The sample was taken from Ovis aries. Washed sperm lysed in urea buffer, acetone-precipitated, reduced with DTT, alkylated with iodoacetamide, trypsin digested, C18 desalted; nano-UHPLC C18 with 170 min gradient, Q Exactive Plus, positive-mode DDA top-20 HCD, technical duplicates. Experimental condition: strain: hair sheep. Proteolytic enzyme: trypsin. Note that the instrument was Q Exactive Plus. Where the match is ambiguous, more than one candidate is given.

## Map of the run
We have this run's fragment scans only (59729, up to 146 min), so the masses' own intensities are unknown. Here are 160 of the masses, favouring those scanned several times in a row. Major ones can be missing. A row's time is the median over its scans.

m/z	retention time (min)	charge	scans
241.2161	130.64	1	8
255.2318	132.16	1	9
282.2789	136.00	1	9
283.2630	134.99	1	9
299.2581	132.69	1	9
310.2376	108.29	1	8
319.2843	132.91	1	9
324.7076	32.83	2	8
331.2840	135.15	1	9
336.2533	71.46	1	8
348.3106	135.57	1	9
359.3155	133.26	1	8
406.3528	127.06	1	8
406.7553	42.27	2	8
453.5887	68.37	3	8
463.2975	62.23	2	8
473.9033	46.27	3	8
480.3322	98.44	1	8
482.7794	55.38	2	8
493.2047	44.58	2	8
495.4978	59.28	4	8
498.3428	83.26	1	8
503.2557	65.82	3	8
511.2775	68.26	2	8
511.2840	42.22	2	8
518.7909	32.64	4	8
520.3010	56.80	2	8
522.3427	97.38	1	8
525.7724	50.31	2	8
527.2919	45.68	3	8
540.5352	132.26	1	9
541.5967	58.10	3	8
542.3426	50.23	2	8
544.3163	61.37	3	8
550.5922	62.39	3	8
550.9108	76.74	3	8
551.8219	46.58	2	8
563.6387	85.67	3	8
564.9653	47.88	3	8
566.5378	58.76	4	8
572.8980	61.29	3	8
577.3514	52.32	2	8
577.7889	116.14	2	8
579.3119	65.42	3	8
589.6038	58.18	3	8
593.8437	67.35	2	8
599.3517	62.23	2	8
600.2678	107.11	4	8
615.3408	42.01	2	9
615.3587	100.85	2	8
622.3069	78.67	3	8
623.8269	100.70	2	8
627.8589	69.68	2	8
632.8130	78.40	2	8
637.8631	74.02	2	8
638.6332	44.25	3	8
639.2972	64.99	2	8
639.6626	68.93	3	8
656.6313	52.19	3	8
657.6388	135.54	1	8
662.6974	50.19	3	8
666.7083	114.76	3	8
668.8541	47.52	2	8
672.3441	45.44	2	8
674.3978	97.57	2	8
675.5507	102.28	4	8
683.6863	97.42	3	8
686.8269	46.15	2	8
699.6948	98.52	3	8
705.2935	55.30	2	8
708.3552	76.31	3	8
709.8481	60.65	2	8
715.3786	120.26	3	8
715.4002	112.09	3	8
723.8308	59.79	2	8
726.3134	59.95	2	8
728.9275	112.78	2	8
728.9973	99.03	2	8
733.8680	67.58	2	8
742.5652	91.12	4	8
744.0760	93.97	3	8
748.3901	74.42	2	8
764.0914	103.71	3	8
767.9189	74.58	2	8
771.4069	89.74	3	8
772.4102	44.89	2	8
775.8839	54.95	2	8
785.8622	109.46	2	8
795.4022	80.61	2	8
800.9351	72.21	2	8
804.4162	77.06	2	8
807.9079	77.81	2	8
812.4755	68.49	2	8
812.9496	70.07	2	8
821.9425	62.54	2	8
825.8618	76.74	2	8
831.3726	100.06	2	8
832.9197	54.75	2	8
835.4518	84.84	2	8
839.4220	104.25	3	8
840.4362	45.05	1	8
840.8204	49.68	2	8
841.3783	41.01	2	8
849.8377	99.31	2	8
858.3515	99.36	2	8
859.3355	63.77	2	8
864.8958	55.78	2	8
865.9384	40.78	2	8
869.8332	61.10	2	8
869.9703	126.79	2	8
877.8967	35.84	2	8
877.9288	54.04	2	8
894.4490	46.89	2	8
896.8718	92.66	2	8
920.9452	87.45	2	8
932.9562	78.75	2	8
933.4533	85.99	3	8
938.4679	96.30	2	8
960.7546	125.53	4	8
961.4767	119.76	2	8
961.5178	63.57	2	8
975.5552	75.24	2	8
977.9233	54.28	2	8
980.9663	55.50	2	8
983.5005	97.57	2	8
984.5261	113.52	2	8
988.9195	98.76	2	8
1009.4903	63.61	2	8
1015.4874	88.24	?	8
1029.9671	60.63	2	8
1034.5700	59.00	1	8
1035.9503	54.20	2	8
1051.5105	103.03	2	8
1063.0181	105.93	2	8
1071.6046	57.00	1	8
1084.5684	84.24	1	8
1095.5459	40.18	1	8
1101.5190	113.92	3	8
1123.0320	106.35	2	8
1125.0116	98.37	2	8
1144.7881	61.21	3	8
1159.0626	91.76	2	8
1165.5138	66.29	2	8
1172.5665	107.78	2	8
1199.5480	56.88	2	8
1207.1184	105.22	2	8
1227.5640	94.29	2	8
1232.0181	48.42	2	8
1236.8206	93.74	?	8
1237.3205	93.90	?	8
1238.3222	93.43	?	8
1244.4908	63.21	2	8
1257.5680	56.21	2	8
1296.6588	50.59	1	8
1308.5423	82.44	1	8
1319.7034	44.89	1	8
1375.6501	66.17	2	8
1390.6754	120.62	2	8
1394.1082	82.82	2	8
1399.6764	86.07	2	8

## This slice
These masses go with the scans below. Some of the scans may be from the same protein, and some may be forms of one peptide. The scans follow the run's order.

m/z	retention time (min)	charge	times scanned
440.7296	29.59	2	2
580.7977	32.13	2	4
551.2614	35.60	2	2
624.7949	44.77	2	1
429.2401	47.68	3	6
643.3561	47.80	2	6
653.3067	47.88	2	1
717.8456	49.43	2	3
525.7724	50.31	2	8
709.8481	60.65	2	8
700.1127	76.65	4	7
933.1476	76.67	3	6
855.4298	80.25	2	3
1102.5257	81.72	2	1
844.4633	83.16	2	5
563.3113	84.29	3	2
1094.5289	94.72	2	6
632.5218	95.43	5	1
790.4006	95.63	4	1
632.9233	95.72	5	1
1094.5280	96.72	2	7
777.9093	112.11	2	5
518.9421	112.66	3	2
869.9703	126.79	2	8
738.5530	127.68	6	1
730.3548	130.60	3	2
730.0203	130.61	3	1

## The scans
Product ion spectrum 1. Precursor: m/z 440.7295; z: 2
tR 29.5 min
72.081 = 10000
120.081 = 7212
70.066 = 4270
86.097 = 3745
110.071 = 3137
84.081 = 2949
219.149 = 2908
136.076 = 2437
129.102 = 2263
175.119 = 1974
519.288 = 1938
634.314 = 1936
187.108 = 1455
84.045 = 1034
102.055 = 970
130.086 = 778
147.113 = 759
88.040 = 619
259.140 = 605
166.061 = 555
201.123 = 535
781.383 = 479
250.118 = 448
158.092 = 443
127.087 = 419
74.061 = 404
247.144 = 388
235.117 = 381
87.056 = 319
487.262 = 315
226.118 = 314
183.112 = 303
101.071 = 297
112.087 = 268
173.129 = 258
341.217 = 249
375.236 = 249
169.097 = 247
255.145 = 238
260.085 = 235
Assignments: 175.119 = y1, 375.236 = y3, 519.288 = y5, 634.314 = y6, 781.383 = y7, 247.144 = b2, 158.092 = y1-NH3, 259.140 = y2-NH3, 219.149 = a2, 169.097 = int SV-H2O, 173.129 = int VT-CO, 183.112 = int VT-H2O, 187.108 = int SV, 201.123 = int VT, 260.085 = int DGS, 72.081 = imm. V, 74.061 = imm. T, 88.040 = imm. D, 112.087 = imm. R-NH3, 120.081 = imm. F
Best candidate: VFDGSVTR
Reliability: almost certain
From: Angiotensin-converting enzyme (JEQ12_002624, A0A835ZYJ7)

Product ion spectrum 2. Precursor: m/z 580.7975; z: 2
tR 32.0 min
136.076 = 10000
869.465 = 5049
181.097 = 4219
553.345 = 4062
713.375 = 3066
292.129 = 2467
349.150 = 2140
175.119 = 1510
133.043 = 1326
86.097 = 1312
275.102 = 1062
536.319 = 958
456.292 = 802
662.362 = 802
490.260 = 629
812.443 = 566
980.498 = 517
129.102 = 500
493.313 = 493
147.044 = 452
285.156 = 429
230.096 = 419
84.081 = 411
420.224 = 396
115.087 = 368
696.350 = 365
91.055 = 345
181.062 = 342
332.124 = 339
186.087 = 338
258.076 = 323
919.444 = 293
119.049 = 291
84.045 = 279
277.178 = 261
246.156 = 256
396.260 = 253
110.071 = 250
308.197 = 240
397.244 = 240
Assignments: 175.119 = y1, 246.156 = y2, 456.292 = y4, 553.345 = y5, 277.178 = y5++, 713.375 = y6, 812.443 = y7, 869.465 = y8, 292.129 = b2, 349.150 = b3, 536.319 = y5-NH3, 696.350 = y6-NH3, 980.498 = y9-NH3, 275.102 = b2-NH3, 332.124 = b3-NH3, 186.087 = int QG, 285.156 = int QGV, 308.197 = int PPL, 84.045 = imm. Q-NH3, 86.097 = imm. L/I, 133.043 = imm. C(cam), 136.076 = imm. Y
Best candidate: YQGVC(cam)PPLAR
Reliability: almost certain
From: Angiotensin-converting enzyme (JEQ12_002624, A0A835ZYJ7)

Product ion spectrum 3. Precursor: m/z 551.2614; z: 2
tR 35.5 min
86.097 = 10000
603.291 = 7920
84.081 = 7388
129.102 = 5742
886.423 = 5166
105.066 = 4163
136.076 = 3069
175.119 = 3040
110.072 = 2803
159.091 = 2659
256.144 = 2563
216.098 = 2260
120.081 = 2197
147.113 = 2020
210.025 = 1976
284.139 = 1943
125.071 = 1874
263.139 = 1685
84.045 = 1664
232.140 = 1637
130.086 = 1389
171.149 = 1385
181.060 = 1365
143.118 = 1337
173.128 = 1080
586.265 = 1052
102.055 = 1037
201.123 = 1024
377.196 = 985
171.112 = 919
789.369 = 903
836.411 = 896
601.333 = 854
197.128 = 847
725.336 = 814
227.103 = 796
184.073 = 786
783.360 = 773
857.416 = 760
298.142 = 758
Assignments: 175.119 = y1, 377.196 = y3, 603.291 = y5, 789.369 = y6, 886.423 = y7, 216.098 = b2, 586.265 = y5-NH3, 298.142 = int PEA, 84.045 = imm. E-H2O, 102.055 = imm. E, 159.091 = imm. W
Best candidate: SQPWPEAMR
Reliability: almost certain
From: Angiotensin-converting enzyme (JEQ12_002624, A0A835ZYJ7)

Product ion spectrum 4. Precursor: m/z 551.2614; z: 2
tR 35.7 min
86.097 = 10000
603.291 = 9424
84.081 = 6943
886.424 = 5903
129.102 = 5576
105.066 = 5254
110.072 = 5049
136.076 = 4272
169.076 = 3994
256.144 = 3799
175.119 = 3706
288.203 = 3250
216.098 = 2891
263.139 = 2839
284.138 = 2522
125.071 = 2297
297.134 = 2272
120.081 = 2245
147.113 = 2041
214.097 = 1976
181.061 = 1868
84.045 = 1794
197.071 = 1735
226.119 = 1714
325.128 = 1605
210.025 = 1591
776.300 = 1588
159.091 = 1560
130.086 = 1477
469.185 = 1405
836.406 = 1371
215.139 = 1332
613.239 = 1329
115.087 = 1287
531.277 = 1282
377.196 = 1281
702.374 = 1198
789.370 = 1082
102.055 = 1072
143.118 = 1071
Same precursor as scan 3 and at about the same time. Shared peaks include scan 3's b2, y1, y3, y5, y6 and y7.
Assignments: 175.119 = y1, 377.196 = y3, 603.291 = y5, 789.370 = y6, 886.424 = y7, 216.098 = b2, 84.045 = imm. E-H2O, 102.055 = imm. E, 159.091 = imm. W
Best candidate: SQPWPEAMR
Reliability: almost certain
From: Angiotensin-converting enzyme (JEQ12_002624, A0A835ZYJ7)

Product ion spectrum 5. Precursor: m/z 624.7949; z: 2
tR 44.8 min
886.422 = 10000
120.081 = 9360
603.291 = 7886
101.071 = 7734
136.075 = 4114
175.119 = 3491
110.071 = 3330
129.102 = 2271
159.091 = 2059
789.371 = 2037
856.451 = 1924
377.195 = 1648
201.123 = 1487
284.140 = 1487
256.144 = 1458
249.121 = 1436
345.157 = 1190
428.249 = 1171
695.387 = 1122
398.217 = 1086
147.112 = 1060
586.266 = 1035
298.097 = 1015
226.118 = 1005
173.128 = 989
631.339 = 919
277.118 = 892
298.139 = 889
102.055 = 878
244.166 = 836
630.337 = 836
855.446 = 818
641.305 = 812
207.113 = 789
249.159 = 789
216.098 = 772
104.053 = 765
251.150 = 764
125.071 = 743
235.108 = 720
Compared with scan 3, this peptide measures about 147.07 Da heavier. Recurring here: scan 3's y1, y3, y5, y6 and y7.
Assignments: 175.119 = y1, 377.195 = y3, 603.291 = y5, 789.371 = y6, 886.422 = y7, 235.108 = b2, 586.266 = y5-NH3, 345.157 = b3-H2O, 207.113 = a2, 216.098 = int SQ, 226.118 = int QP, 256.144 = int PW-CO, 284.140 = int PW, 298.139 = int PEA, 101.071 = imm. Q, 102.055 = imm. E, 104.053 = imm. M, 120.081 = imm. F, 159.091 = imm. W
Best candidate: FSQPWPEAMR
Reliability: almost certain
From: Angiotensin-converting enzyme (JEQ12_002624, A0A835ZYJ7)

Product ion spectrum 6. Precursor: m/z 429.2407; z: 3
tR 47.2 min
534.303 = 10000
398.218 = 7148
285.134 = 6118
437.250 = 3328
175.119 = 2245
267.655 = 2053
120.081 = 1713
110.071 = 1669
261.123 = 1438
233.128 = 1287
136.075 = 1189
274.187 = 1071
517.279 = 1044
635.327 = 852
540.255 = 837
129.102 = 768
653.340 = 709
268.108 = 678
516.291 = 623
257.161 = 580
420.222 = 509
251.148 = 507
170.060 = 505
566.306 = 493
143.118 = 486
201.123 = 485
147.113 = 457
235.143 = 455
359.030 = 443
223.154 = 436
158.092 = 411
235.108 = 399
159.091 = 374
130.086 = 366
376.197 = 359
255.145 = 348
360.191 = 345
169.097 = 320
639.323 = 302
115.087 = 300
Assignments: 175.119 = y1, 274.187 = y2, 437.250 = y3, 534.303 = y4, 267.655 = y4++, 285.134 = b2, 398.218 = b3, 566.306 = b5, 653.340 = b6, 158.092 = y1-NH3, 257.161 = y2-NH3, 420.222 = y3-NH3, 516.291 = y4-H2O, 517.279 = y4-NH3, 635.327 = b6-H2O, 169.097 = int PA, 223.154 = int HI-CO, 233.128 = int PY-CO, 251.148 = int HI, 261.123 = int PY, 360.191 = int VPY, 110.071 = imm. H, 120.081 = imm. F, 136.075 = imm. Y
Best candidate: FHIPASVPYVR
Reliability: almost certain
From: Angiotensin-converting enzyme (JEQ12_002624, A0A835ZYJ7)

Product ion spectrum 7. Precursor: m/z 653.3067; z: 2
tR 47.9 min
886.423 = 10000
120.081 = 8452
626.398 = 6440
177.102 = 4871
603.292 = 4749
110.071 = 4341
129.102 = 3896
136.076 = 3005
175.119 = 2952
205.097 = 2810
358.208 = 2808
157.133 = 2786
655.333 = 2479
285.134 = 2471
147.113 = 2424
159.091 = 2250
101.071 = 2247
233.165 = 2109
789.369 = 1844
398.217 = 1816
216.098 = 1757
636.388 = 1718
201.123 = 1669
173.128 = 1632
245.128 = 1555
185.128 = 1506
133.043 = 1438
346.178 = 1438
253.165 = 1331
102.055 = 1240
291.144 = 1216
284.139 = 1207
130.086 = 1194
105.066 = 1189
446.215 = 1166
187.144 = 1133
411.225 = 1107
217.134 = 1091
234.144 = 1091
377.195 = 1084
Relative to scan 5, the neutral mass is about 57.02 Da heavier. The peaks in common include that scan's y1, y3, y5, y6 and y7.
Assignments: 175.119 = y1, 377.195 = y3, 603.292 = y5, 789.369 = y6, 886.423 = y7, 205.097 = b2, 177.102 = a2, 101.071 = imm. Q, 102.055 = imm. E, 120.081 = imm. F, 159.091 = imm. W
Best candidate: GFSQPWPEAMR
Reliability: almost certain
From: Angiotensin-converting enzyme (JEQ12_002624, A0A835ZYJ7)

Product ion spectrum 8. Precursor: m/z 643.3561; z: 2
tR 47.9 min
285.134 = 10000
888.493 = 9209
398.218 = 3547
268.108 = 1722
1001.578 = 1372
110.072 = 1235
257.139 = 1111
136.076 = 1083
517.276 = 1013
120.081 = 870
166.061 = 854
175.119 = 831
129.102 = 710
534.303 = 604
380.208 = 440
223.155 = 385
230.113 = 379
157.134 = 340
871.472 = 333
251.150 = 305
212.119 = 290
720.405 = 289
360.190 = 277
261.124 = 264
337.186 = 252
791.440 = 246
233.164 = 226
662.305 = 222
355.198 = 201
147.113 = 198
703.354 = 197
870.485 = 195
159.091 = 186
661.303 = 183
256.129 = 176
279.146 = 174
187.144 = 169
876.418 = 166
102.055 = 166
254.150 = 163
The same neutral mass as scan 6, at another charge. Recurring here: scan 6's b2, b3, y1 and y4.
Assignments: 175.119 = y1, 534.303 = y4, 720.405 = y6, 791.440 = y7, 888.493 = y8, 1001.578 = y9, 285.134 = b2, 398.218 = b3, 517.276 = y4-NH3, 870.485 = y8-H2O, 871.472 = y8-NH3, 380.208 = b3-H2O, 257.139 = a2, 223.155 = int HI-CO, 251.150 = int HI, 256.129 = int PAS, 261.124 = int PY, 355.198 = int PASV, 360.190 = int VPY, 110.072 = imm. H, 120.081 = imm. F, 136.076 = imm. Y
Best candidate: FHIPASVPYVR
Reliability: almost certain
From: Angiotensin-converting enzyme (JEQ12_002624, A0A835ZYJ7)

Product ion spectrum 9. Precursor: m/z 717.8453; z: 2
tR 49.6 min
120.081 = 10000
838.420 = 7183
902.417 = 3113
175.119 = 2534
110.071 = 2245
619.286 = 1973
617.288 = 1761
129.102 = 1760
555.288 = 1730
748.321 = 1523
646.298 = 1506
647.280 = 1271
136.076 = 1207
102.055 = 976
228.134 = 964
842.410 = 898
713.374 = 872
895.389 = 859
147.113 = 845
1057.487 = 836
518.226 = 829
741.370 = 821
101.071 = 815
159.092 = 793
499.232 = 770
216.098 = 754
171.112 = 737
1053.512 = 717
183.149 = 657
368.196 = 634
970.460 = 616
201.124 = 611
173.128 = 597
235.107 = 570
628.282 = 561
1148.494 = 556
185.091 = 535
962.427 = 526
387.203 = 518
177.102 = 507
Assignments: 175.119 = y1, 619.286 = y5, 902.417 = y7, 171.112 = b2, 555.288 = y5-CH4SO, 741.370 = y6-CH4SO, 838.420 = y7-CH4SO, 1053.512 = y9-CH4SO, 387.203 = b4-H2O, 499.232 = int SQPW, 101.071 = imm. Q, 102.055 = imm. E, 120.081 = imm. F, 159.092 = imm. W
Best candidate: LGFSQPWPEAM(ox)R
Reliability: highly likely
From: Angiotensin-converting enzyme (JEQ12_002624, A0A835ZYJ7)

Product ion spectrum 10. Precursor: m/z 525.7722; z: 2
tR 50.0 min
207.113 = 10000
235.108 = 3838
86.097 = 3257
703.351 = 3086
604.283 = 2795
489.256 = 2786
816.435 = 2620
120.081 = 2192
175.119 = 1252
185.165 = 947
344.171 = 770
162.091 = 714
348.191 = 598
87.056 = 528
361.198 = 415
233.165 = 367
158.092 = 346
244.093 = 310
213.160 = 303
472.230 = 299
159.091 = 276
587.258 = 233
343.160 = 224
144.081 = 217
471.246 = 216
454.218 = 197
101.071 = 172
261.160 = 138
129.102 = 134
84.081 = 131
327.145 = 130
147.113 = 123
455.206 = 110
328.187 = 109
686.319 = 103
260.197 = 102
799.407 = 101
Assignments: 175.119 = y1, 361.198 = y2, 489.256 = y3, 604.283 = y4, 703.351 = y5, 816.435 = y6, 235.108 = b2, 348.191 = b3, 158.092 = y1-NH3, 344.171 = y2-NH3, 471.246 = y3-H2O, 472.230 = y3-NH3, 587.258 = y4-NH3, 686.319 = y5-NH3, 799.407 = y6-NH3, 207.113 = a2, 185.165 = int LV-CO, 213.160 = int LV, 233.165 = int FL-CO, 244.093 = int DQ, 261.160 = int FL, 328.187 = int LVD, 343.160 = int VDQ, 86.097 = imm. L/I, 101.071 = imm. Q, 120.081 = imm. F, 159.091 = imm. W
Best candidate: SFLVDQWR
Reliability: almost certain
From: Angiotensin-converting enzyme (JEQ12_002624, A0A835ZYJ7)

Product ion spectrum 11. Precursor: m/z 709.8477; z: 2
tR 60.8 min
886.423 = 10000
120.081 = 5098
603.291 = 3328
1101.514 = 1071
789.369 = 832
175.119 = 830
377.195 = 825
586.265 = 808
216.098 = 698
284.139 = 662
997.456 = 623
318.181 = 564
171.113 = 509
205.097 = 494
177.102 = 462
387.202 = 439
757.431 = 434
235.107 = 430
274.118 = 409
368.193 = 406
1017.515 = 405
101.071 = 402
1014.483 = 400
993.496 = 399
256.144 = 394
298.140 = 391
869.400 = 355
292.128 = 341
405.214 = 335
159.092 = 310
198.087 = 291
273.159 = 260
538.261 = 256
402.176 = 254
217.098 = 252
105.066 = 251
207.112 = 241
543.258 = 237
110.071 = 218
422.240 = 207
Against scan 9, the neutral mass is about 16.00 Da lighter. The peaks in common include scan 9's b2 and y1. Moved by the same mass: scan 9's y5 to 603.291, y7 to 886.423.
Assignments: 175.119 = y1, 377.195 = y3, 603.291 = y5, 789.369 = y6, 886.423 = y7, 1014.483 = y8, 1101.514 = y9, 171.113 = b2, 318.181 = b3, 405.214 = b4, 586.265 = y5-NH3, 869.400 = y7-NH3, 997.456 = y8-NH3, 387.202 = b4-H2O, 177.102 = int GF-CO, 198.087 = int SQ-H2O, 205.097 = int GF, 207.112 = int FS-CO, 216.098 = int SQ, 217.098 = int FS-H2O, 235.107 = int FS, 256.144 = int PW-CO, 274.118 = int GFS-H2O, 284.139 = int PW, 292.128 = int GFS, 298.140 = int PEA, 101.071 = imm. Q, 120.081 = imm. F, 159.092 = imm. W
Best candidate: LGFSQPWPEAMR
Reliability: almost certain
From: Angiotensin-converting enzyme (JEQ12_002624, A0A835ZYJ7)

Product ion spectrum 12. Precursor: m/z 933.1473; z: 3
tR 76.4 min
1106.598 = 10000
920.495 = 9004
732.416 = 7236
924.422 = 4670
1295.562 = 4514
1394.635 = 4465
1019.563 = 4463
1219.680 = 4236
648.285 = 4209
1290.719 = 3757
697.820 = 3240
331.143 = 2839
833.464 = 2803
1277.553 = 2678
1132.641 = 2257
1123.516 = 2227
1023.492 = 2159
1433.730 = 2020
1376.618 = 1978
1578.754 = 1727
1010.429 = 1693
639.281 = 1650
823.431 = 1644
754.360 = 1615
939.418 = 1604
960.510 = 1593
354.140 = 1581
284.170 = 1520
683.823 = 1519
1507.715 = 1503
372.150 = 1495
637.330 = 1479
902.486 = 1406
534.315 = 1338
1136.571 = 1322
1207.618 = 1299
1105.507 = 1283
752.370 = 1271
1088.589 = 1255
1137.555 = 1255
Assignments: 284.170 = y2, 534.315 = y4, 732.416 = y6, 833.464 = y7, 920.495 = y8, 1019.563 = y9, 1106.598 = y10, 1219.680 = y11, 1290.719 = y12, 372.150 = b4, 1010.429 = b10, 1123.516 = b11, 1295.562 = b13, 648.285 = b13++, 1394.635 = b14, 697.820 = b14++, 1507.715 = b15, 754.360 = b15++, 1578.754 = b16, 902.486 = y8-H2O, 1088.589 = y10-H2O, 354.140 = b4-H2O, 1105.507 = b11-H2O, 1277.553 = b13-H2O, 639.281 = b13-H2O++, 1376.618 = b14-H2O
Best candidate: EGANPGFHEAIGDVLALSVSTPTHLHK
Reliability: almost certain
From: Angiotensin-converting enzyme (JEQ12_002624, A0A835ZYJ7)

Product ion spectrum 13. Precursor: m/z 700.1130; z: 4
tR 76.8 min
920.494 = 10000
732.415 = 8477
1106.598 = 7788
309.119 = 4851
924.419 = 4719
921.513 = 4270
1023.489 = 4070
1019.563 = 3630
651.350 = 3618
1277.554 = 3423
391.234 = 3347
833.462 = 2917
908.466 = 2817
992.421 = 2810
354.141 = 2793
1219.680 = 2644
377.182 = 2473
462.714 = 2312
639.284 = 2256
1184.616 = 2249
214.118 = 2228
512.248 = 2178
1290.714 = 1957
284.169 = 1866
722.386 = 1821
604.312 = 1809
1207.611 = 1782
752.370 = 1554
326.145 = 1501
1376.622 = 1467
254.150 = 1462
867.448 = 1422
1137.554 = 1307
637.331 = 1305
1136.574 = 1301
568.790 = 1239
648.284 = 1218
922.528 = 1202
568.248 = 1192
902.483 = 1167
The same neutral mass as scan 12, at another charge and at about the same time. Shared peaks include scan 12's y2, y6, y7, y8, y9, y10, y11 and y12.
Assignments: 284.169 = y2, 732.415 = y6, 833.462 = y7, 920.494 = y8, 1019.563 = y9, 1106.598 = y10, 1219.680 = y11, 1290.714 = y12, 648.284 = b13++, 902.483 = y8-H2O, 921.513 = y18-NH3++, 354.141 = b4-H2O, 992.421 = b10-H2O, 1277.554 = b13-H2O, 639.284 = b13-H2O++, 1376.622 = b14-H2O, 568.248 = int PGFHE
Best candidate: EGANPGFHEAIGDVLALSVSTPTHLHK
Reliability: highly likely
From: Angiotensin-converting enzyme (JEQ12_002624, A0A835ZYJ7)

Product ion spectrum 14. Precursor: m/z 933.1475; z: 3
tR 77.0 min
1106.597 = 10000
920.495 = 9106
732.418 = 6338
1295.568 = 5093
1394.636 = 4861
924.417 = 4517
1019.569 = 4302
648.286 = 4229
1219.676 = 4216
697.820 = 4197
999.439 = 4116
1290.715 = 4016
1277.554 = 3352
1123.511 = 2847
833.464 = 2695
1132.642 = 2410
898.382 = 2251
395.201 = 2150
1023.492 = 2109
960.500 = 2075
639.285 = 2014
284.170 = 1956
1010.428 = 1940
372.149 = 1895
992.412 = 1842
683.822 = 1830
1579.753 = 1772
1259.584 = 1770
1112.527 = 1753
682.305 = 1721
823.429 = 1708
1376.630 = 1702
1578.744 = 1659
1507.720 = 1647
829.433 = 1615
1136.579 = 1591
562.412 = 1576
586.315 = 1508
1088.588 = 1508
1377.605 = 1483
The same precursor as scan 12. Shared peaks include scan 12's y2, y6, y7, y8, y9, y10, y11 and y12.
Assignments: 284.170 = y2, 732.418 = y6, 833.464 = y7, 920.495 = y8, 1019.569 = y9, 1106.597 = y10, 1219.676 = y11, 1290.715 = y12, 372.149 = b4, 1010.428 = b10, 1123.511 = b11, 1295.568 = b13, 648.286 = b13++, 1394.636 = b14, 697.820 = b14++, 1507.720 = b15, 1578.744 = b16, 1088.588 = y10-H2O, 992.412 = b10-H2O, 1277.554 = b13-H2O, 639.285 = b13-H2O++, 1376.630 = b14-H2O, 1377.605 = b14-NH3, 1579.753 = b16 iso1
Best candidate: EGANPGFHEAIGDVLALSVSTPTHLHK
Reliability: almost certain
From: Angiotensin-converting enzyme (JEQ12_002624, A0A835ZYJ7)

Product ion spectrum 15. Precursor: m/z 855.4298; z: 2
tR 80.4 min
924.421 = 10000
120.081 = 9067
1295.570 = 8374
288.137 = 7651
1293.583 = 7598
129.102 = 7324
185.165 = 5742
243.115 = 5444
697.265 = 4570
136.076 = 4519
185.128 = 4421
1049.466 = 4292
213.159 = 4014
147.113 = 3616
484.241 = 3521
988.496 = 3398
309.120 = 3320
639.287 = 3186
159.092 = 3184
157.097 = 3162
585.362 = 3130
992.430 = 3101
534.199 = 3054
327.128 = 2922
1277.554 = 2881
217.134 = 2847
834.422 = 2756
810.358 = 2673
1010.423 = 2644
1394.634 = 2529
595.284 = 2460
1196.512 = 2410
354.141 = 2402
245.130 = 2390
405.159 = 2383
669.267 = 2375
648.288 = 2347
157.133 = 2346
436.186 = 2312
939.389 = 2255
Relative to scan 12, the neutral mass is about 1087.58 Da lighter. Shared peaks include scan 12's b10, b13, b13++ and b14.
Assignments: 810.358 = b8, 939.389 = b9, 1010.423 = b10, 1295.570 = b13, 648.288 = b13++, 1394.634 = b14, 185.128 = y2-H2O, 354.141 = b4-H2O, 992.430 = b10-H2O, 1277.554 = b13-H2O, 639.287 = b13-H2O++, 120.081 = imm. F
Best candidate: EGANPGFHEAIGDVLAL
Reliability: highly likely
From: Angiotensin-converting enzyme (JEQ12_002624, A0A835ZYJ7)

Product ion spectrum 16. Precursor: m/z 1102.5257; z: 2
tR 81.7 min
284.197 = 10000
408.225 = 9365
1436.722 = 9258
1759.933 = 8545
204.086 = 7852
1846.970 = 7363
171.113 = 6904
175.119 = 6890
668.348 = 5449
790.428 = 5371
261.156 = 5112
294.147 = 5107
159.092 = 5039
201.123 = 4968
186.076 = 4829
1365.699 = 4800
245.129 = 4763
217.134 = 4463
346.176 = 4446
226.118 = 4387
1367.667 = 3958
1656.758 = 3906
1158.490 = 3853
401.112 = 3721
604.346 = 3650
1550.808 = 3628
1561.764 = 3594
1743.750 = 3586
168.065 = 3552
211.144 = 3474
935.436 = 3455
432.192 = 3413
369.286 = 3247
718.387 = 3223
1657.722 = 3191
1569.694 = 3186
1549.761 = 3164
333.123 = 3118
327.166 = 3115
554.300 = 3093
Assignments: 294.147 = y2, 554.300 = y4, 668.348 = y5, 171.113 = b2, 284.197 = b3, 604.346 = y5-CH4SO
Best candidate: IGLLSSGDGSYEEDINFLM(ox)K
Reliability: highly likely
From: Angiotensin-converting enzyme (JEQ12_002624, A0A835ZYJ7)

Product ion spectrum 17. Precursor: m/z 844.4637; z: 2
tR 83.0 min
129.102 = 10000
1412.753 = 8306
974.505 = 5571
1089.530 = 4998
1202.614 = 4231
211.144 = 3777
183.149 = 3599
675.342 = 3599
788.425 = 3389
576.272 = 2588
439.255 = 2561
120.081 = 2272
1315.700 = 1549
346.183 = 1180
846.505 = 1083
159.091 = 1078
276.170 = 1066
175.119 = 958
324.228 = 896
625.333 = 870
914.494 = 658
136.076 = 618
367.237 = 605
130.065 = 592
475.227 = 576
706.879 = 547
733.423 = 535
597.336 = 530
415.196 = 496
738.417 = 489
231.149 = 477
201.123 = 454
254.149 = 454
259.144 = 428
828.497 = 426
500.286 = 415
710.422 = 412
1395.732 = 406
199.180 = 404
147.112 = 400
Assignments: 175.119 = y1, 346.183 = y3, 475.227 = y4, 576.272 = y5, 675.342 = y6, 788.425 = y7, 974.505 = y8, 1089.530 = y9, 1202.614 = y10, 1315.700 = y11, 1412.753 = y12, 706.879 = y12++, 276.170 = b2, 1395.732 = y12-NH3, 259.144 = b2-NH3, 183.149 = int PL-CO, 201.123 = int VT, 211.144 = int PL, 324.228 = int PLL, 415.196 = int LDW, 439.255 = int PLLD, 500.286 = int WLVT, 625.333 = int PLLDW, 738.417 = int PLLDWL, 120.081 = imm. F, 159.091 = imm. W
Best candidate: FKPLLDWLVTENGR
Reliability: almost certain
From: Angiotensin-converting enzyme (JEQ12_002624, A0A835ZYJ7)

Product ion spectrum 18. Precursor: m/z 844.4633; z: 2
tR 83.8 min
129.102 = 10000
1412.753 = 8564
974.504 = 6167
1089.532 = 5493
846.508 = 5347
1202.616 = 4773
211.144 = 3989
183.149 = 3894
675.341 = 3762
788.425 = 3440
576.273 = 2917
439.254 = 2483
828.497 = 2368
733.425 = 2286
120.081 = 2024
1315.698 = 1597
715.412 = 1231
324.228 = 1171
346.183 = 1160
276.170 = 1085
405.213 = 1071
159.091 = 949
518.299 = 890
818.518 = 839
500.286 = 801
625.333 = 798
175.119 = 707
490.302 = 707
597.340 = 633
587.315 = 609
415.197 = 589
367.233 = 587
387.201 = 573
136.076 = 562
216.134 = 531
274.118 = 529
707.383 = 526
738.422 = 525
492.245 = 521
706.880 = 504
The same precursor as scan 17. The peaks in common include that scan's y6, y7, y8, y9, y10, y11, y12 and y12++.
Assignments: 175.119 = y1, 346.183 = y3, 576.273 = y5, 675.341 = y6, 788.425 = y7, 974.504 = y8, 1089.532 = y9, 1202.616 = y10, 1315.698 = y11, 1412.753 = y12, 706.880 = y12++, 276.170 = b2, 183.149 = int PL-CO, 211.144 = int PL, 324.228 = int PLL, 415.197 = int LDW, 439.254 = int PLLD, 500.286 = int WLVT, 625.333 = int PLLDW, 738.422 = int PLLDWL, 120.081 = imm. F, 159.091 = imm. W, 707.383 = y12++ iso1
Best candidate: FKPLLDWLVTENGR
Reliability: almost certain
From: Angiotensin-converting enzyme (JEQ12_002624, A0A835ZYJ7)

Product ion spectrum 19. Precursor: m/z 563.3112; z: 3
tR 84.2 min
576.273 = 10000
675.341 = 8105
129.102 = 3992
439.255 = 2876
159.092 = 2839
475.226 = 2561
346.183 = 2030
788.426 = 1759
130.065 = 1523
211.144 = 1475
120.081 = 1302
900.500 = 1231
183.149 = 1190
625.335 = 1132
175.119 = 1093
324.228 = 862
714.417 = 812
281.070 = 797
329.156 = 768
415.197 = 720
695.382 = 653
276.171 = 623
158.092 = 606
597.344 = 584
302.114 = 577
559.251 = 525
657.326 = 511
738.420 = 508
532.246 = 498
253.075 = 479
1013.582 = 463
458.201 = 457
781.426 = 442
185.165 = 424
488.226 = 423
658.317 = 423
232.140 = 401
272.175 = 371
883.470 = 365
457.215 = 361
The same neutral mass as scan 18, in a different charge state and at about the same time. Recurring here: that scan's b2, y1, y3, y5, y6 and y7.
Assignments: 175.119 = y1, 232.140 = y2, 346.183 = y3, 475.226 = y4, 576.273 = y5, 675.341 = y6, 788.426 = y7, 276.171 = b2, 714.417 = b6, 900.500 = b7, 1013.582 = b8, 158.092 = y1-NH3, 329.156 = y3-NH3, 457.215 = y4-H2O, 458.201 = y4-NH3, 559.251 = y5-NH3, 657.326 = y6-H2O, 658.317 = y6-NH3, 883.470 = b7-NH3, 183.149 = int PL-CO, 211.144 = int PL, 302.114 = int DW, 324.228 = int PLL, 415.197 = int LDW, 439.255 = int PLLD, 625.335 = int PLLDW, 738.420 = int PLLDWL, 120.081 = imm. F, 159.092 = imm. W
Best candidate: FKPLLDWLVTENGR
Reliability: almost certain
From: Angiotensin-converting enzyme (JEQ12_002624, A0A835ZYJ7)

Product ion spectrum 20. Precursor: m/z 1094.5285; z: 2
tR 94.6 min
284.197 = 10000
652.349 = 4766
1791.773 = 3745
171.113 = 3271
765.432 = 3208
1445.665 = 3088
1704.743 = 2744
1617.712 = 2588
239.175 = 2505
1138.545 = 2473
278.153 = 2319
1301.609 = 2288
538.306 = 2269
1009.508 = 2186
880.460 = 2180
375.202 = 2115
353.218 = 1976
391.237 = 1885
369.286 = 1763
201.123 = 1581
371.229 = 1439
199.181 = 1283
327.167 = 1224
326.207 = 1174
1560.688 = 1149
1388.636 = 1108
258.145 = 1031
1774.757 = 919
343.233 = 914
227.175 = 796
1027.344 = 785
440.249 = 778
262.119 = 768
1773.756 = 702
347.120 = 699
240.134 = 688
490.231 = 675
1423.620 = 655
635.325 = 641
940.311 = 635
Compared with scan 16, this peptide measures about 15.99 Da lighter. Shared peaks include that scan's b2 and b3. Moved by the same mass: that scan's y2 to 278.153, y4 to 538.306, y5 to 652.349.
Assignments: 278.153 = y2, 391.237 = y3, 538.306 = y4, 652.349 = y5, 765.432 = y6, 880.460 = y7, 1009.508 = y8, 1138.545 = y9, 1301.609 = y10, 1388.636 = y11, 1445.665 = y12, 1560.688 = y13, 1617.712 = y14, 1704.743 = y15, 1791.773 = y16, 171.113 = b2, 284.197 = b3, 1423.620 = b14, 635.325 = y5-NH3, 1773.756 = y16-H2O, 1774.757 = y16-NH3, 199.181 = int LL-CO, 201.123 = int LS, 227.175 = int LL, 262.119 = int NF, 347.120 = int SSGD, 371.229 = int GLLS, 375.202 = int INF, 490.231 = int DINF
Best candidate: IGLLSSGDGSYEEDINFLMK
Reliability: almost certain
From: Angiotensin-converting enzyme (JEQ12_002624, A0A835ZYJ7)

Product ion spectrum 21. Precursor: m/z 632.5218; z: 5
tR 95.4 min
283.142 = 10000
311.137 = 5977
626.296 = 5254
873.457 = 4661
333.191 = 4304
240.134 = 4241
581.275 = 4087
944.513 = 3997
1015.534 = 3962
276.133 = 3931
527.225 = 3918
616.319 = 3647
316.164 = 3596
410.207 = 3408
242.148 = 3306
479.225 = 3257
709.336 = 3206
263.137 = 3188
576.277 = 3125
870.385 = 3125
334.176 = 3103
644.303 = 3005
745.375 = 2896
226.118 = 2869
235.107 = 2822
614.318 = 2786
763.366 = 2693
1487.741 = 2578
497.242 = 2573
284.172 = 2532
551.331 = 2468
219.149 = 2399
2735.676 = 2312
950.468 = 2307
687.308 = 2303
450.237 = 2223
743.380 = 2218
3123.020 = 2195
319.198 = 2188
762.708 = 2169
Assignments: 284.172 = y2, 551.331 = y5, 873.457 = y8, 944.513 = y9, 1015.534 = y10, 1487.741 = y14, 950.468 = y17++, 311.137 = b2, 410.207 = b3, 497.242 = b4, 644.303 = b5, 743.380 = b6, 479.225 = b4-H2O, 626.296 = b5-H2O, 283.142 = a2, 235.107 = int SF, 242.148 = int IQ, 276.133 = int QF, 316.164 = int FVS-H2O, 334.176 = int FVS
Best candidate: YFVSFVIQFQFHQALC(cam)QAAGHQGPLHK
Reliability: highly likely
From: Angiotensin-converting enzyme (JEQ12_002624, A0A835ZYJ7)

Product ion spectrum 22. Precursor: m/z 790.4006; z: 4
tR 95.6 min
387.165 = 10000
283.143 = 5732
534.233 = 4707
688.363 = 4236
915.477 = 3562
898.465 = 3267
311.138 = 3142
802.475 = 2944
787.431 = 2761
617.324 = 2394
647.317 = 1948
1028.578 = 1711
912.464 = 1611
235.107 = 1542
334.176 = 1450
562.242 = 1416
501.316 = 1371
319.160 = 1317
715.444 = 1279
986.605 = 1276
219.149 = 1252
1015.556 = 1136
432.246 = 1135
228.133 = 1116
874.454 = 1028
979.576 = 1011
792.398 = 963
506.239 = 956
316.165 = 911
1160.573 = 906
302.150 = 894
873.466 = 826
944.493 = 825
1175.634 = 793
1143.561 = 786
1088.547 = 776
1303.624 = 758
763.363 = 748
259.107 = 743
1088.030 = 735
Same neutral mass as scan 21, at another charge and at about the same time. The peaks in common include scan 21's b2, y8, y9 and y10.
Assignments: 873.466 = y8, 944.493 = y9, 1015.556 = y10, 1303.624 = y12, 1088.030 = y19++, 311.138 = b2, 1143.561 = b19++, 283.143 = a2
Best candidate: YFVSFVIQFQFHQALC(cam)QAAGHQGPLHK
Reliability: about even
From: Angiotensin-converting enzyme (JEQ12_002624, A0A835ZYJ7), if the peptide is right
Probably mixed in: KPLVIIAEDVDGEALSTLVLNR, charge 3, m/z 789.12; its peaks: 501.316 = y4, 715.444 = y6, 802.475 = y7, 979.576 = b9

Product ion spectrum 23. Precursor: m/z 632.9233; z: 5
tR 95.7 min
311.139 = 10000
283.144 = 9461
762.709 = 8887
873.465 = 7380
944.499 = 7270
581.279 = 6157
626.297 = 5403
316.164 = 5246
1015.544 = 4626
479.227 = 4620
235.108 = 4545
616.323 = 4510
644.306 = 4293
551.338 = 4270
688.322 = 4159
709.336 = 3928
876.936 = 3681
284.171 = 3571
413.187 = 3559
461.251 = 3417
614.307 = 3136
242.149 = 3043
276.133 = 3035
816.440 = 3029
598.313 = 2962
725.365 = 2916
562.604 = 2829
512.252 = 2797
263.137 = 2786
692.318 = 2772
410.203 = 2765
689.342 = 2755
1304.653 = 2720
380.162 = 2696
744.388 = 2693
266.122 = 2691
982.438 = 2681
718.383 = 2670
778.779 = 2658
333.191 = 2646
Assignments: 284.171 = y2, 551.338 = y5, 816.440 = y7, 873.465 = y8, 944.499 = y9, 1015.544 = y10, 744.388 = y14++, 876.936 = y16++, 311.139 = b2, 410.203 = b3, 644.306 = b5, 1304.653 = b22++, 479.227 = b4-H2O, 626.297 = b5-H2O, 725.365 = b6-H2O, 283.144 = a2, 235.108 = int SF, 242.149 = int IQ, 266.122 = int HQ, 276.133 = int QF
Best candidate: YFVSFVIQFQFHQALC(cam)QAAGHQGPLHK at M+2
Reliability: highly likely
From: Angiotensin-converting enzyme (JEQ12_002624, A0A835ZYJ7)

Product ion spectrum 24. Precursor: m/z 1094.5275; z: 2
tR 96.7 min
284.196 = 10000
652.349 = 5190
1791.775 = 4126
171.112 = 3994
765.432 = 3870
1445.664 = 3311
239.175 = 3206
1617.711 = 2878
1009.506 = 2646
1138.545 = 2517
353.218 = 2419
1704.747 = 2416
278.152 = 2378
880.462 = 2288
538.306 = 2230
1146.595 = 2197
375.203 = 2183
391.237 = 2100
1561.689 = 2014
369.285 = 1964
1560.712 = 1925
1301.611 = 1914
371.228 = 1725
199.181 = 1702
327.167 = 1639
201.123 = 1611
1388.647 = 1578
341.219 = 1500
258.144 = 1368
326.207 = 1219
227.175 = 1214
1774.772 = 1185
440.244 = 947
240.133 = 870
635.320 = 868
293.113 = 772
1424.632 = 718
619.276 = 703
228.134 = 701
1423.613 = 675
Same precursor as scan 20, but 2 min later. Recurring here: scan 20's y8, y9, y10, y11, y12, y14, y15 and y16.
Assignments: 278.152 = y2, 391.237 = y3, 538.306 = y4, 652.349 = y5, 765.432 = y6, 880.462 = y7, 1009.506 = y8, 1138.545 = y9, 1301.611 = y10, 1388.647 = y11, 1445.664 = y12, 1617.711 = y14, 1704.747 = y15, 1791.775 = y16, 171.112 = b2, 284.196 = b3, 1423.613 = b14, 635.320 = y5-NH3, 199.181 = int LL-CO, 201.123 = int LS, 227.175 = int LL, 228.134 = int IN, 293.113 = int YE, 371.228 = int GLLS, 375.203 = int INF
Best candidate: IGLLSSGDGSYEEDINFLMK
Reliability: almost certain
From: Angiotensin-converting enzyme (JEQ12_002624, A0A835ZYJ7)

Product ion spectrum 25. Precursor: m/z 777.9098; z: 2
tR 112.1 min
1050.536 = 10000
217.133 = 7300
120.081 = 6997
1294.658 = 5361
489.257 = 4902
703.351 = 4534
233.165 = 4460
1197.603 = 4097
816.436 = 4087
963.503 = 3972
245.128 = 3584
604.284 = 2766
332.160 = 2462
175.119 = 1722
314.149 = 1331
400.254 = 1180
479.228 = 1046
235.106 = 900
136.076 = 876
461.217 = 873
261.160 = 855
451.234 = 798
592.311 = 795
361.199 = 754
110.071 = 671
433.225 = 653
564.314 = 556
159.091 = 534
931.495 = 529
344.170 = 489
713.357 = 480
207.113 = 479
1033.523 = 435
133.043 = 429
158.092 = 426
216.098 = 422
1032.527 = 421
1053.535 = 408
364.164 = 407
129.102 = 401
Against scan 10, the neutral mass is about 504.28 Da heavier. The peaks in common include scan 10's y1, y2, y3, y4, y5 and y6.
Assignments: 175.119 = y1, 361.199 = y2, 489.257 = y3, 604.284 = y4, 703.351 = y5, 816.436 = y6, 963.503 = y7, 1050.536 = y8, 1197.603 = y9, 1294.658 = y10, 261.160 = b2, 592.311 = b5, 158.092 = y1-NH3, 344.170 = y2-NH3, 1032.527 = y8-H2O, 233.165 = a2, 564.314 = a5, 207.113 = int FS-CO, 217.133 = int PF-CO, 235.106 = int FS, 245.128 = int PF, 314.149 = int PFS-H2O, 332.160 = int PFS, 479.228 = int PFSF, 120.081 = imm. F, 159.091 = imm. W, 1033.523 = y8-H2O iso1
Best candidate: FIPFSFLVDQWR
Reliability: almost certain
From: Angiotensin-converting enzyme (JEQ12_002624, A0A835ZYJ7)

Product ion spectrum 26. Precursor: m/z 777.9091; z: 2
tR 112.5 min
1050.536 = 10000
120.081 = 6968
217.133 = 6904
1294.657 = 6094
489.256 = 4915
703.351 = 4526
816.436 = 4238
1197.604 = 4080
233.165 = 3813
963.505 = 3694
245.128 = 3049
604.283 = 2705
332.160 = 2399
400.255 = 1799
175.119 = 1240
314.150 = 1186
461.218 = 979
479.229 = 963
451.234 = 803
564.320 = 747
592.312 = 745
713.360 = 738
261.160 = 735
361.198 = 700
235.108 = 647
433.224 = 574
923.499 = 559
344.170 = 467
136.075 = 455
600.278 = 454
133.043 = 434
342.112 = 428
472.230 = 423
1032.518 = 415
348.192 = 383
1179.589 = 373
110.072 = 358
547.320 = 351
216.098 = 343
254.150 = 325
Same precursor as scan 25 and at about the same time. The peaks in common include that scan's y3, y4, y5, y6, y7, y8, y9 and y10.
Assignments: 175.119 = y1, 361.198 = y2, 489.256 = y3, 604.283 = y4, 703.351 = y5, 816.436 = y6, 963.505 = y7, 1050.536 = y8, 1197.604 = y9, 1294.657 = y10, 261.160 = b2, 592.312 = b5, 344.170 = y2-NH3, 472.230 = y3-NH3, 1032.518 = y8-H2O, 1179.589 = y9-H2O, 233.165 = a2, 564.320 = a5, 217.133 = int PF-CO, 235.108 = int FS, 245.128 = int PF, 314.150 = int PFS-H2O, 332.160 = int PFS, 348.192 = int SFL, 479.229 = int PFSF, 120.081 = imm. F
Best candidate: FIPFSFLVDQWR
Reliability: almost certain
From: Angiotensin-converting enzyme (JEQ12_002624, A0A835ZYJ7)

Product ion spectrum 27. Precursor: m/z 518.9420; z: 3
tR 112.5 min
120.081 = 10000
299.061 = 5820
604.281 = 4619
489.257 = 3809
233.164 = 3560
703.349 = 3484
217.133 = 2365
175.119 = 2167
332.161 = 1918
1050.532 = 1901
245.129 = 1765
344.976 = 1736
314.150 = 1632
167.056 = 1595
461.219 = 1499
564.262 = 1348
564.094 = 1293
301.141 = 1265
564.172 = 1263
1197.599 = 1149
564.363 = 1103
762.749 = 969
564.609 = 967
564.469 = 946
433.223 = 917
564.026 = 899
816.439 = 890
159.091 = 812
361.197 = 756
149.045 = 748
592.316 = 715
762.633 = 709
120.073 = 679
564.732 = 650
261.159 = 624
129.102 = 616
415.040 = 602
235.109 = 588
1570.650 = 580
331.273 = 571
The same neutral mass as scan 26, in a different charge state and at about the same time. Shared peaks include scan 26's y1, y2, y3, y4, y5, y6, y8 and y9.
Assignments: 175.119 = y1, 361.197 = y2, 489.257 = y3, 245.129 = y3++, 604.281 = y4, 703.349 = y5, 816.439 = y6, 1050.532 = y8, 1197.599 = y9, 261.159 = b2, 592.316 = b5, 233.164 = a2, 235.109 = int FS, 314.150 = int PFS-H2O, 332.161 = int PFS, 120.081 = imm. F, 159.091 = imm. W
Best candidate: FIPFSFLVDQWR
Reliability: almost certain
From: Angiotensin-converting enzyme (JEQ12_002624, A0A835ZYJ7)

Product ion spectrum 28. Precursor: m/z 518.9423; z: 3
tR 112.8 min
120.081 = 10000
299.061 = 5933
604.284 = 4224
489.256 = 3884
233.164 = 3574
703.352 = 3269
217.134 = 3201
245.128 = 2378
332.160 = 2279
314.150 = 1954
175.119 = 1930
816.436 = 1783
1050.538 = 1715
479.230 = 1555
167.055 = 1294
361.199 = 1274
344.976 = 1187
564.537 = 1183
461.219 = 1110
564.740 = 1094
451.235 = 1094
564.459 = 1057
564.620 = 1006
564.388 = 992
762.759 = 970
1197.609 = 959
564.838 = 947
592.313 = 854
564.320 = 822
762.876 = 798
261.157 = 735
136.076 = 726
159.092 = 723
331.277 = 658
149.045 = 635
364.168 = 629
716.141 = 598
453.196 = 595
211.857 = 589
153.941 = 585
The same neutral mass as scan 25, in a different charge state. The peaks in common include scan 25's y1, y2, y3, y4, y5, y6, y8 and y9.
Assignments: 175.119 = y1, 361.199 = y2, 489.256 = y3, 604.284 = y4, 703.352 = y5, 816.436 = y6, 1050.538 = y8, 1197.609 = y9, 261.157 = b2, 592.313 = b5, 233.164 = a2, 564.320 = a5, 217.134 = int PF-CO, 245.128 = int PF, 314.150 = int PFS-H2O, 332.160 = int PFS, 479.230 = int PFSF, 120.081 = imm. F, 159.092 = imm. W
Best candidate: FIPFSFLVDQWR
Reliability: almost certain
From: Angiotensin-converting enzyme (JEQ12_002624, A0A835ZYJ7)

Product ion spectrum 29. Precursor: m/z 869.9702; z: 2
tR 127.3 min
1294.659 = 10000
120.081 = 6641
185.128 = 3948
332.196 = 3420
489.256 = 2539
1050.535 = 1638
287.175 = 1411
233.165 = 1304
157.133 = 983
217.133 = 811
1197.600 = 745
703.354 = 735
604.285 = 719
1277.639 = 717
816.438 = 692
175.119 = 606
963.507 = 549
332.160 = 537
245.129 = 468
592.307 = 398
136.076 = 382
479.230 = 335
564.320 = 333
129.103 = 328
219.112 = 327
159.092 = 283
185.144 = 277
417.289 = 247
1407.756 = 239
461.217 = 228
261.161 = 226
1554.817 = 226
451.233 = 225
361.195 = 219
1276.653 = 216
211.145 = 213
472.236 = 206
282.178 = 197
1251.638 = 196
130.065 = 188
Relative to scan 28, the neutral mass is about 184.12 Da heavier. Shared peaks include that scan's y1, y2, y3, y4, y5, y6, y8 and y9.
Assignments: 175.119 = y1, 361.195 = y2, 489.256 = y3, 604.285 = y4, 703.354 = y5, 816.438 = y6, 963.507 = y7, 1050.535 = y8, 1197.600 = y9, 1294.659 = y10, 1407.756 = y11, 1554.817 = y12, 185.128 = b2, 332.196 = b3, 472.236 = y3-NH3, 1276.653 = y10-H2O, 1277.639 = y10-NH3, 157.133 = a2, 211.145 = int IP, 217.133 = int PF-CO, 219.112 = int AF, 233.165 = int FI-CO, 245.129 = int PF, 261.161 = int FI, 332.160 = int PFS, 479.230 = int PFSF, 120.081 = imm. F, 159.092 = imm. W
Best candidate: IAFIPFSFLVDQWR
Reliability: almost certain
From: Angiotensin-converting enzyme (JEQ12_002624, A0A835ZYJ7)

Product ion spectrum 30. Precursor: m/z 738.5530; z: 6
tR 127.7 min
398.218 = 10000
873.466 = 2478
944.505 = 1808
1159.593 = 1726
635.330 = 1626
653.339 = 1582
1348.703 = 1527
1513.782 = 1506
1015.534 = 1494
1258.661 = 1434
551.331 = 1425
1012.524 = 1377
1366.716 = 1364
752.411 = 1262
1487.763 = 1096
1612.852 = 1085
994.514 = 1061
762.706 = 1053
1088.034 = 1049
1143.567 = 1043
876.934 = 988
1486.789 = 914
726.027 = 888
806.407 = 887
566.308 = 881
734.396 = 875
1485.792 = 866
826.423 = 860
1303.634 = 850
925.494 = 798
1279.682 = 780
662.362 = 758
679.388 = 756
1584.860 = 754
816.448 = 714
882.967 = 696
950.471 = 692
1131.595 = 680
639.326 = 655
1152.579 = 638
Assignments: 551.331 = y5, 679.388 = y6, 816.448 = y7, 873.466 = y8, 944.505 = y9, 1015.534 = y10, 1303.634 = y12, 1487.763 = y14, 876.934 = y16++, 950.471 = y17++, 1088.034 = y19++, 398.218 = b3, 566.308 = b5, 653.339 = b6, 752.411 = b7, 1012.524 = b9, 662.362 = y6-NH3, 635.330 = b6-H2O, 734.396 = b7-H2O, 994.514 = b9-H2O, 826.423 = int PYVRYF
Best candidate: FHIPASVPYVRYFVSFVIQFQFHQALC(cam)QAAGHQGPLHK at M+1
Reliability: highly likely
From: Angiotensin-converting enzyme (JEQ12_002624, A0A835ZYJ7)

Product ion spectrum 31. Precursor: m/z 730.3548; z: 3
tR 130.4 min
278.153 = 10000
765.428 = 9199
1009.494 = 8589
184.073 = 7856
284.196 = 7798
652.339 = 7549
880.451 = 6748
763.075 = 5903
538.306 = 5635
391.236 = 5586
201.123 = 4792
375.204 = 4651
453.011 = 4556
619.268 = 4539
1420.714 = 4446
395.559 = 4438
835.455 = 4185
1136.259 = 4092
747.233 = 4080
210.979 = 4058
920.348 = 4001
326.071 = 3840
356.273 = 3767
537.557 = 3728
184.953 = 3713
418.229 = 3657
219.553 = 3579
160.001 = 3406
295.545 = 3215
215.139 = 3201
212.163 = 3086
Assignments: 278.153 = y2, 391.236 = y3, 538.306 = y4, 652.339 = y5, 765.428 = y6, 880.451 = y7, 1009.494 = y8, 284.196 = b3, 375.204 = int INF
Best candidate: IGLLSSGDGSYEEDINFLMK at M+1
Reliability: highly likely
From: Angiotensin-converting enzyme (JEQ12_002624, A0A835ZYJ7)

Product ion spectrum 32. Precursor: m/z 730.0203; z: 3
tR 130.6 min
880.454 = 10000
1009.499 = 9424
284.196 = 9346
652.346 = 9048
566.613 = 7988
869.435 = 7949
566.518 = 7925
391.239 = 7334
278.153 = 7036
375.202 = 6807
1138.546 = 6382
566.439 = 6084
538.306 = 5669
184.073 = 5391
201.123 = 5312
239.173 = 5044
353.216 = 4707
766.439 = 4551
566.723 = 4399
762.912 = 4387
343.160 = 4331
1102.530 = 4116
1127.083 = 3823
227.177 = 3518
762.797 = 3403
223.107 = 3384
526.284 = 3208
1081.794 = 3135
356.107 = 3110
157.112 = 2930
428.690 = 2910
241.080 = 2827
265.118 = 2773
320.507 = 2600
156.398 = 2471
Same neutral mass as scan 24, in a different charge state, but 34 min later. Recurring here: scan 24's b3, y2, y3, y4, y5, y7, y8 and y9.
Assignments: 278.153 = y2, 391.239 = y3, 538.306 = y4, 652.346 = y5, 880.454 = y7, 1009.499 = y8, 1138.546 = y9, 284.196 = b3, 869.435 = b10-H2O, 343.160 = int DIN, 375.202 = int INF
Best candidate: IGLLSSGDGSYEEDINFLMK
Reliability: highly likely
From: Angiotensin-converting enzyme (JEQ12_002624, A0A835ZYJ7)

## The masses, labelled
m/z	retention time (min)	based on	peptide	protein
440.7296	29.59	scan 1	VFDGSVTR	Angiotensin-converting enzyme (A0A835ZYJ7)
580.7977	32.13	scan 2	YQGVC(cam)PPLAR	Angiotensin-converting enzyme (A0A835ZYJ7)
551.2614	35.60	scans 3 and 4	SQPWPEAMR	Angiotensin-converting enzyme (A0A835ZYJ7)
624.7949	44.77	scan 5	FSQPWPEAMR	Angiotensin-converting enzyme (A0A835ZYJ7)
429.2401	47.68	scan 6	FHIPASVPYVR	Angiotensin-converting enzyme (A0A835ZYJ7)
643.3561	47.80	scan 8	FHIPASVPYVR	Angiotensin-converting enzyme (A0A835ZYJ7)
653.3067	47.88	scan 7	GFSQPWPEAMR	Angiotensin-converting enzyme (A0A835ZYJ7)
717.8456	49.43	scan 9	LGFSQPWPEAM(ox)R	Angiotensin-converting enzyme (A0A835ZYJ7)
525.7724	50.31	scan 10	SFLVDQWR	Angiotensin-converting enzyme (A0A835ZYJ7)
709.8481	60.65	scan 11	LGFSQPWPEAMR	Angiotensin-converting enzyme (A0A835ZYJ7)
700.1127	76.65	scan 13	EGANPGFHEAIGDVLALSVSTPTHLHK	Angiotensin-converting enzyme (A0A835ZYJ7)
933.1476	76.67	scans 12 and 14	EGANPGFHEAIGDVLALSVSTPTHLHK	Angiotensin-converting enzyme (A0A835ZYJ7)
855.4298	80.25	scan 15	EGANPGFHEAIGDVLAL	Angiotensin-converting enzyme (A0A835ZYJ7)
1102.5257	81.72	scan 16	IGLLSSGDGSYEEDINFLM(ox)K	Angiotensin-converting enzyme (A0A835ZYJ7)
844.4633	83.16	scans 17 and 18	FKPLLDWLVTENGR	Angiotensin-converting enzyme (A0A835ZYJ7)
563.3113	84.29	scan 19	FKPLLDWLVTENGR	Angiotensin-converting enzyme (A0A835ZYJ7)
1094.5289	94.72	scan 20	IGLLSSGDGSYEEDINFLMK	Angiotensin-converting enzyme (A0A835ZYJ7)
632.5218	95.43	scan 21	YFVSFVIQFQFHQALC(cam)QAAGHQGPLHK	Angiotensin-converting enzyme (A0A835ZYJ7)
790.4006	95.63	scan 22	YFVSFVIQFQFHQALC(cam)QAAGHQGPLHK (uncertain)	Angiotensin-converting enzyme (A0A835ZYJ7), if the peptide is right
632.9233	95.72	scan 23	YFVSFVIQFQFHQALC(cam)QAAGHQGPLHK at M+2	Angiotensin-converting enzyme (A0A835ZYJ7)
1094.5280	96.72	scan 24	IGLLSSGDGSYEEDINFLMK	Angiotensin-converting enzyme (A0A835ZYJ7)
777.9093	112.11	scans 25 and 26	FIPFSFLVDQWR	Angiotensin-converting enzyme (A0A835ZYJ7)
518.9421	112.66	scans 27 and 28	FIPFSFLVDQWR	Angiotensin-converting enzyme (A0A835ZYJ7)
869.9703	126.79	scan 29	IAFIPFSFLVDQWR	Angiotensin-converting enzyme (A0A835ZYJ7)
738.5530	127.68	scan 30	FHIPASVPYVRYFVSFVIQFQFHQALC(cam)QAAGHQGPLHK at M+1	Angiotensin-converting enzyme (A0A835ZYJ7)
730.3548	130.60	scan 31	IGLLSSGDGSYEEDINFLMK at M+1	Angiotensin-converting enzyme (A0A835ZYJ7)
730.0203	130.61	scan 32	IGLLSSGDGSYEEDINFLMK	Angiotensin-converting enzyme (A0A835ZYJ7)

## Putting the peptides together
- Scans 1, 2, 3, 4, 5, 6, 7, 8, 9, 10, 11, 12, 13, 14, 15, 16, 17, 18, 19, 20, 21, 23, 24, 25, 26, 27, 28, 29, 30, 31 and 32: 16 peptides of Angiotensin-converting enzyme (JEQ12_002624, A0A835ZYJ7). These scans cover residues 1023-1069, 1075-1088, 1091-1098, 1112-1121, 1132-1169, 1188-1199 and 1216-1229 of its 1321 residues. Scan 22 may belong here too.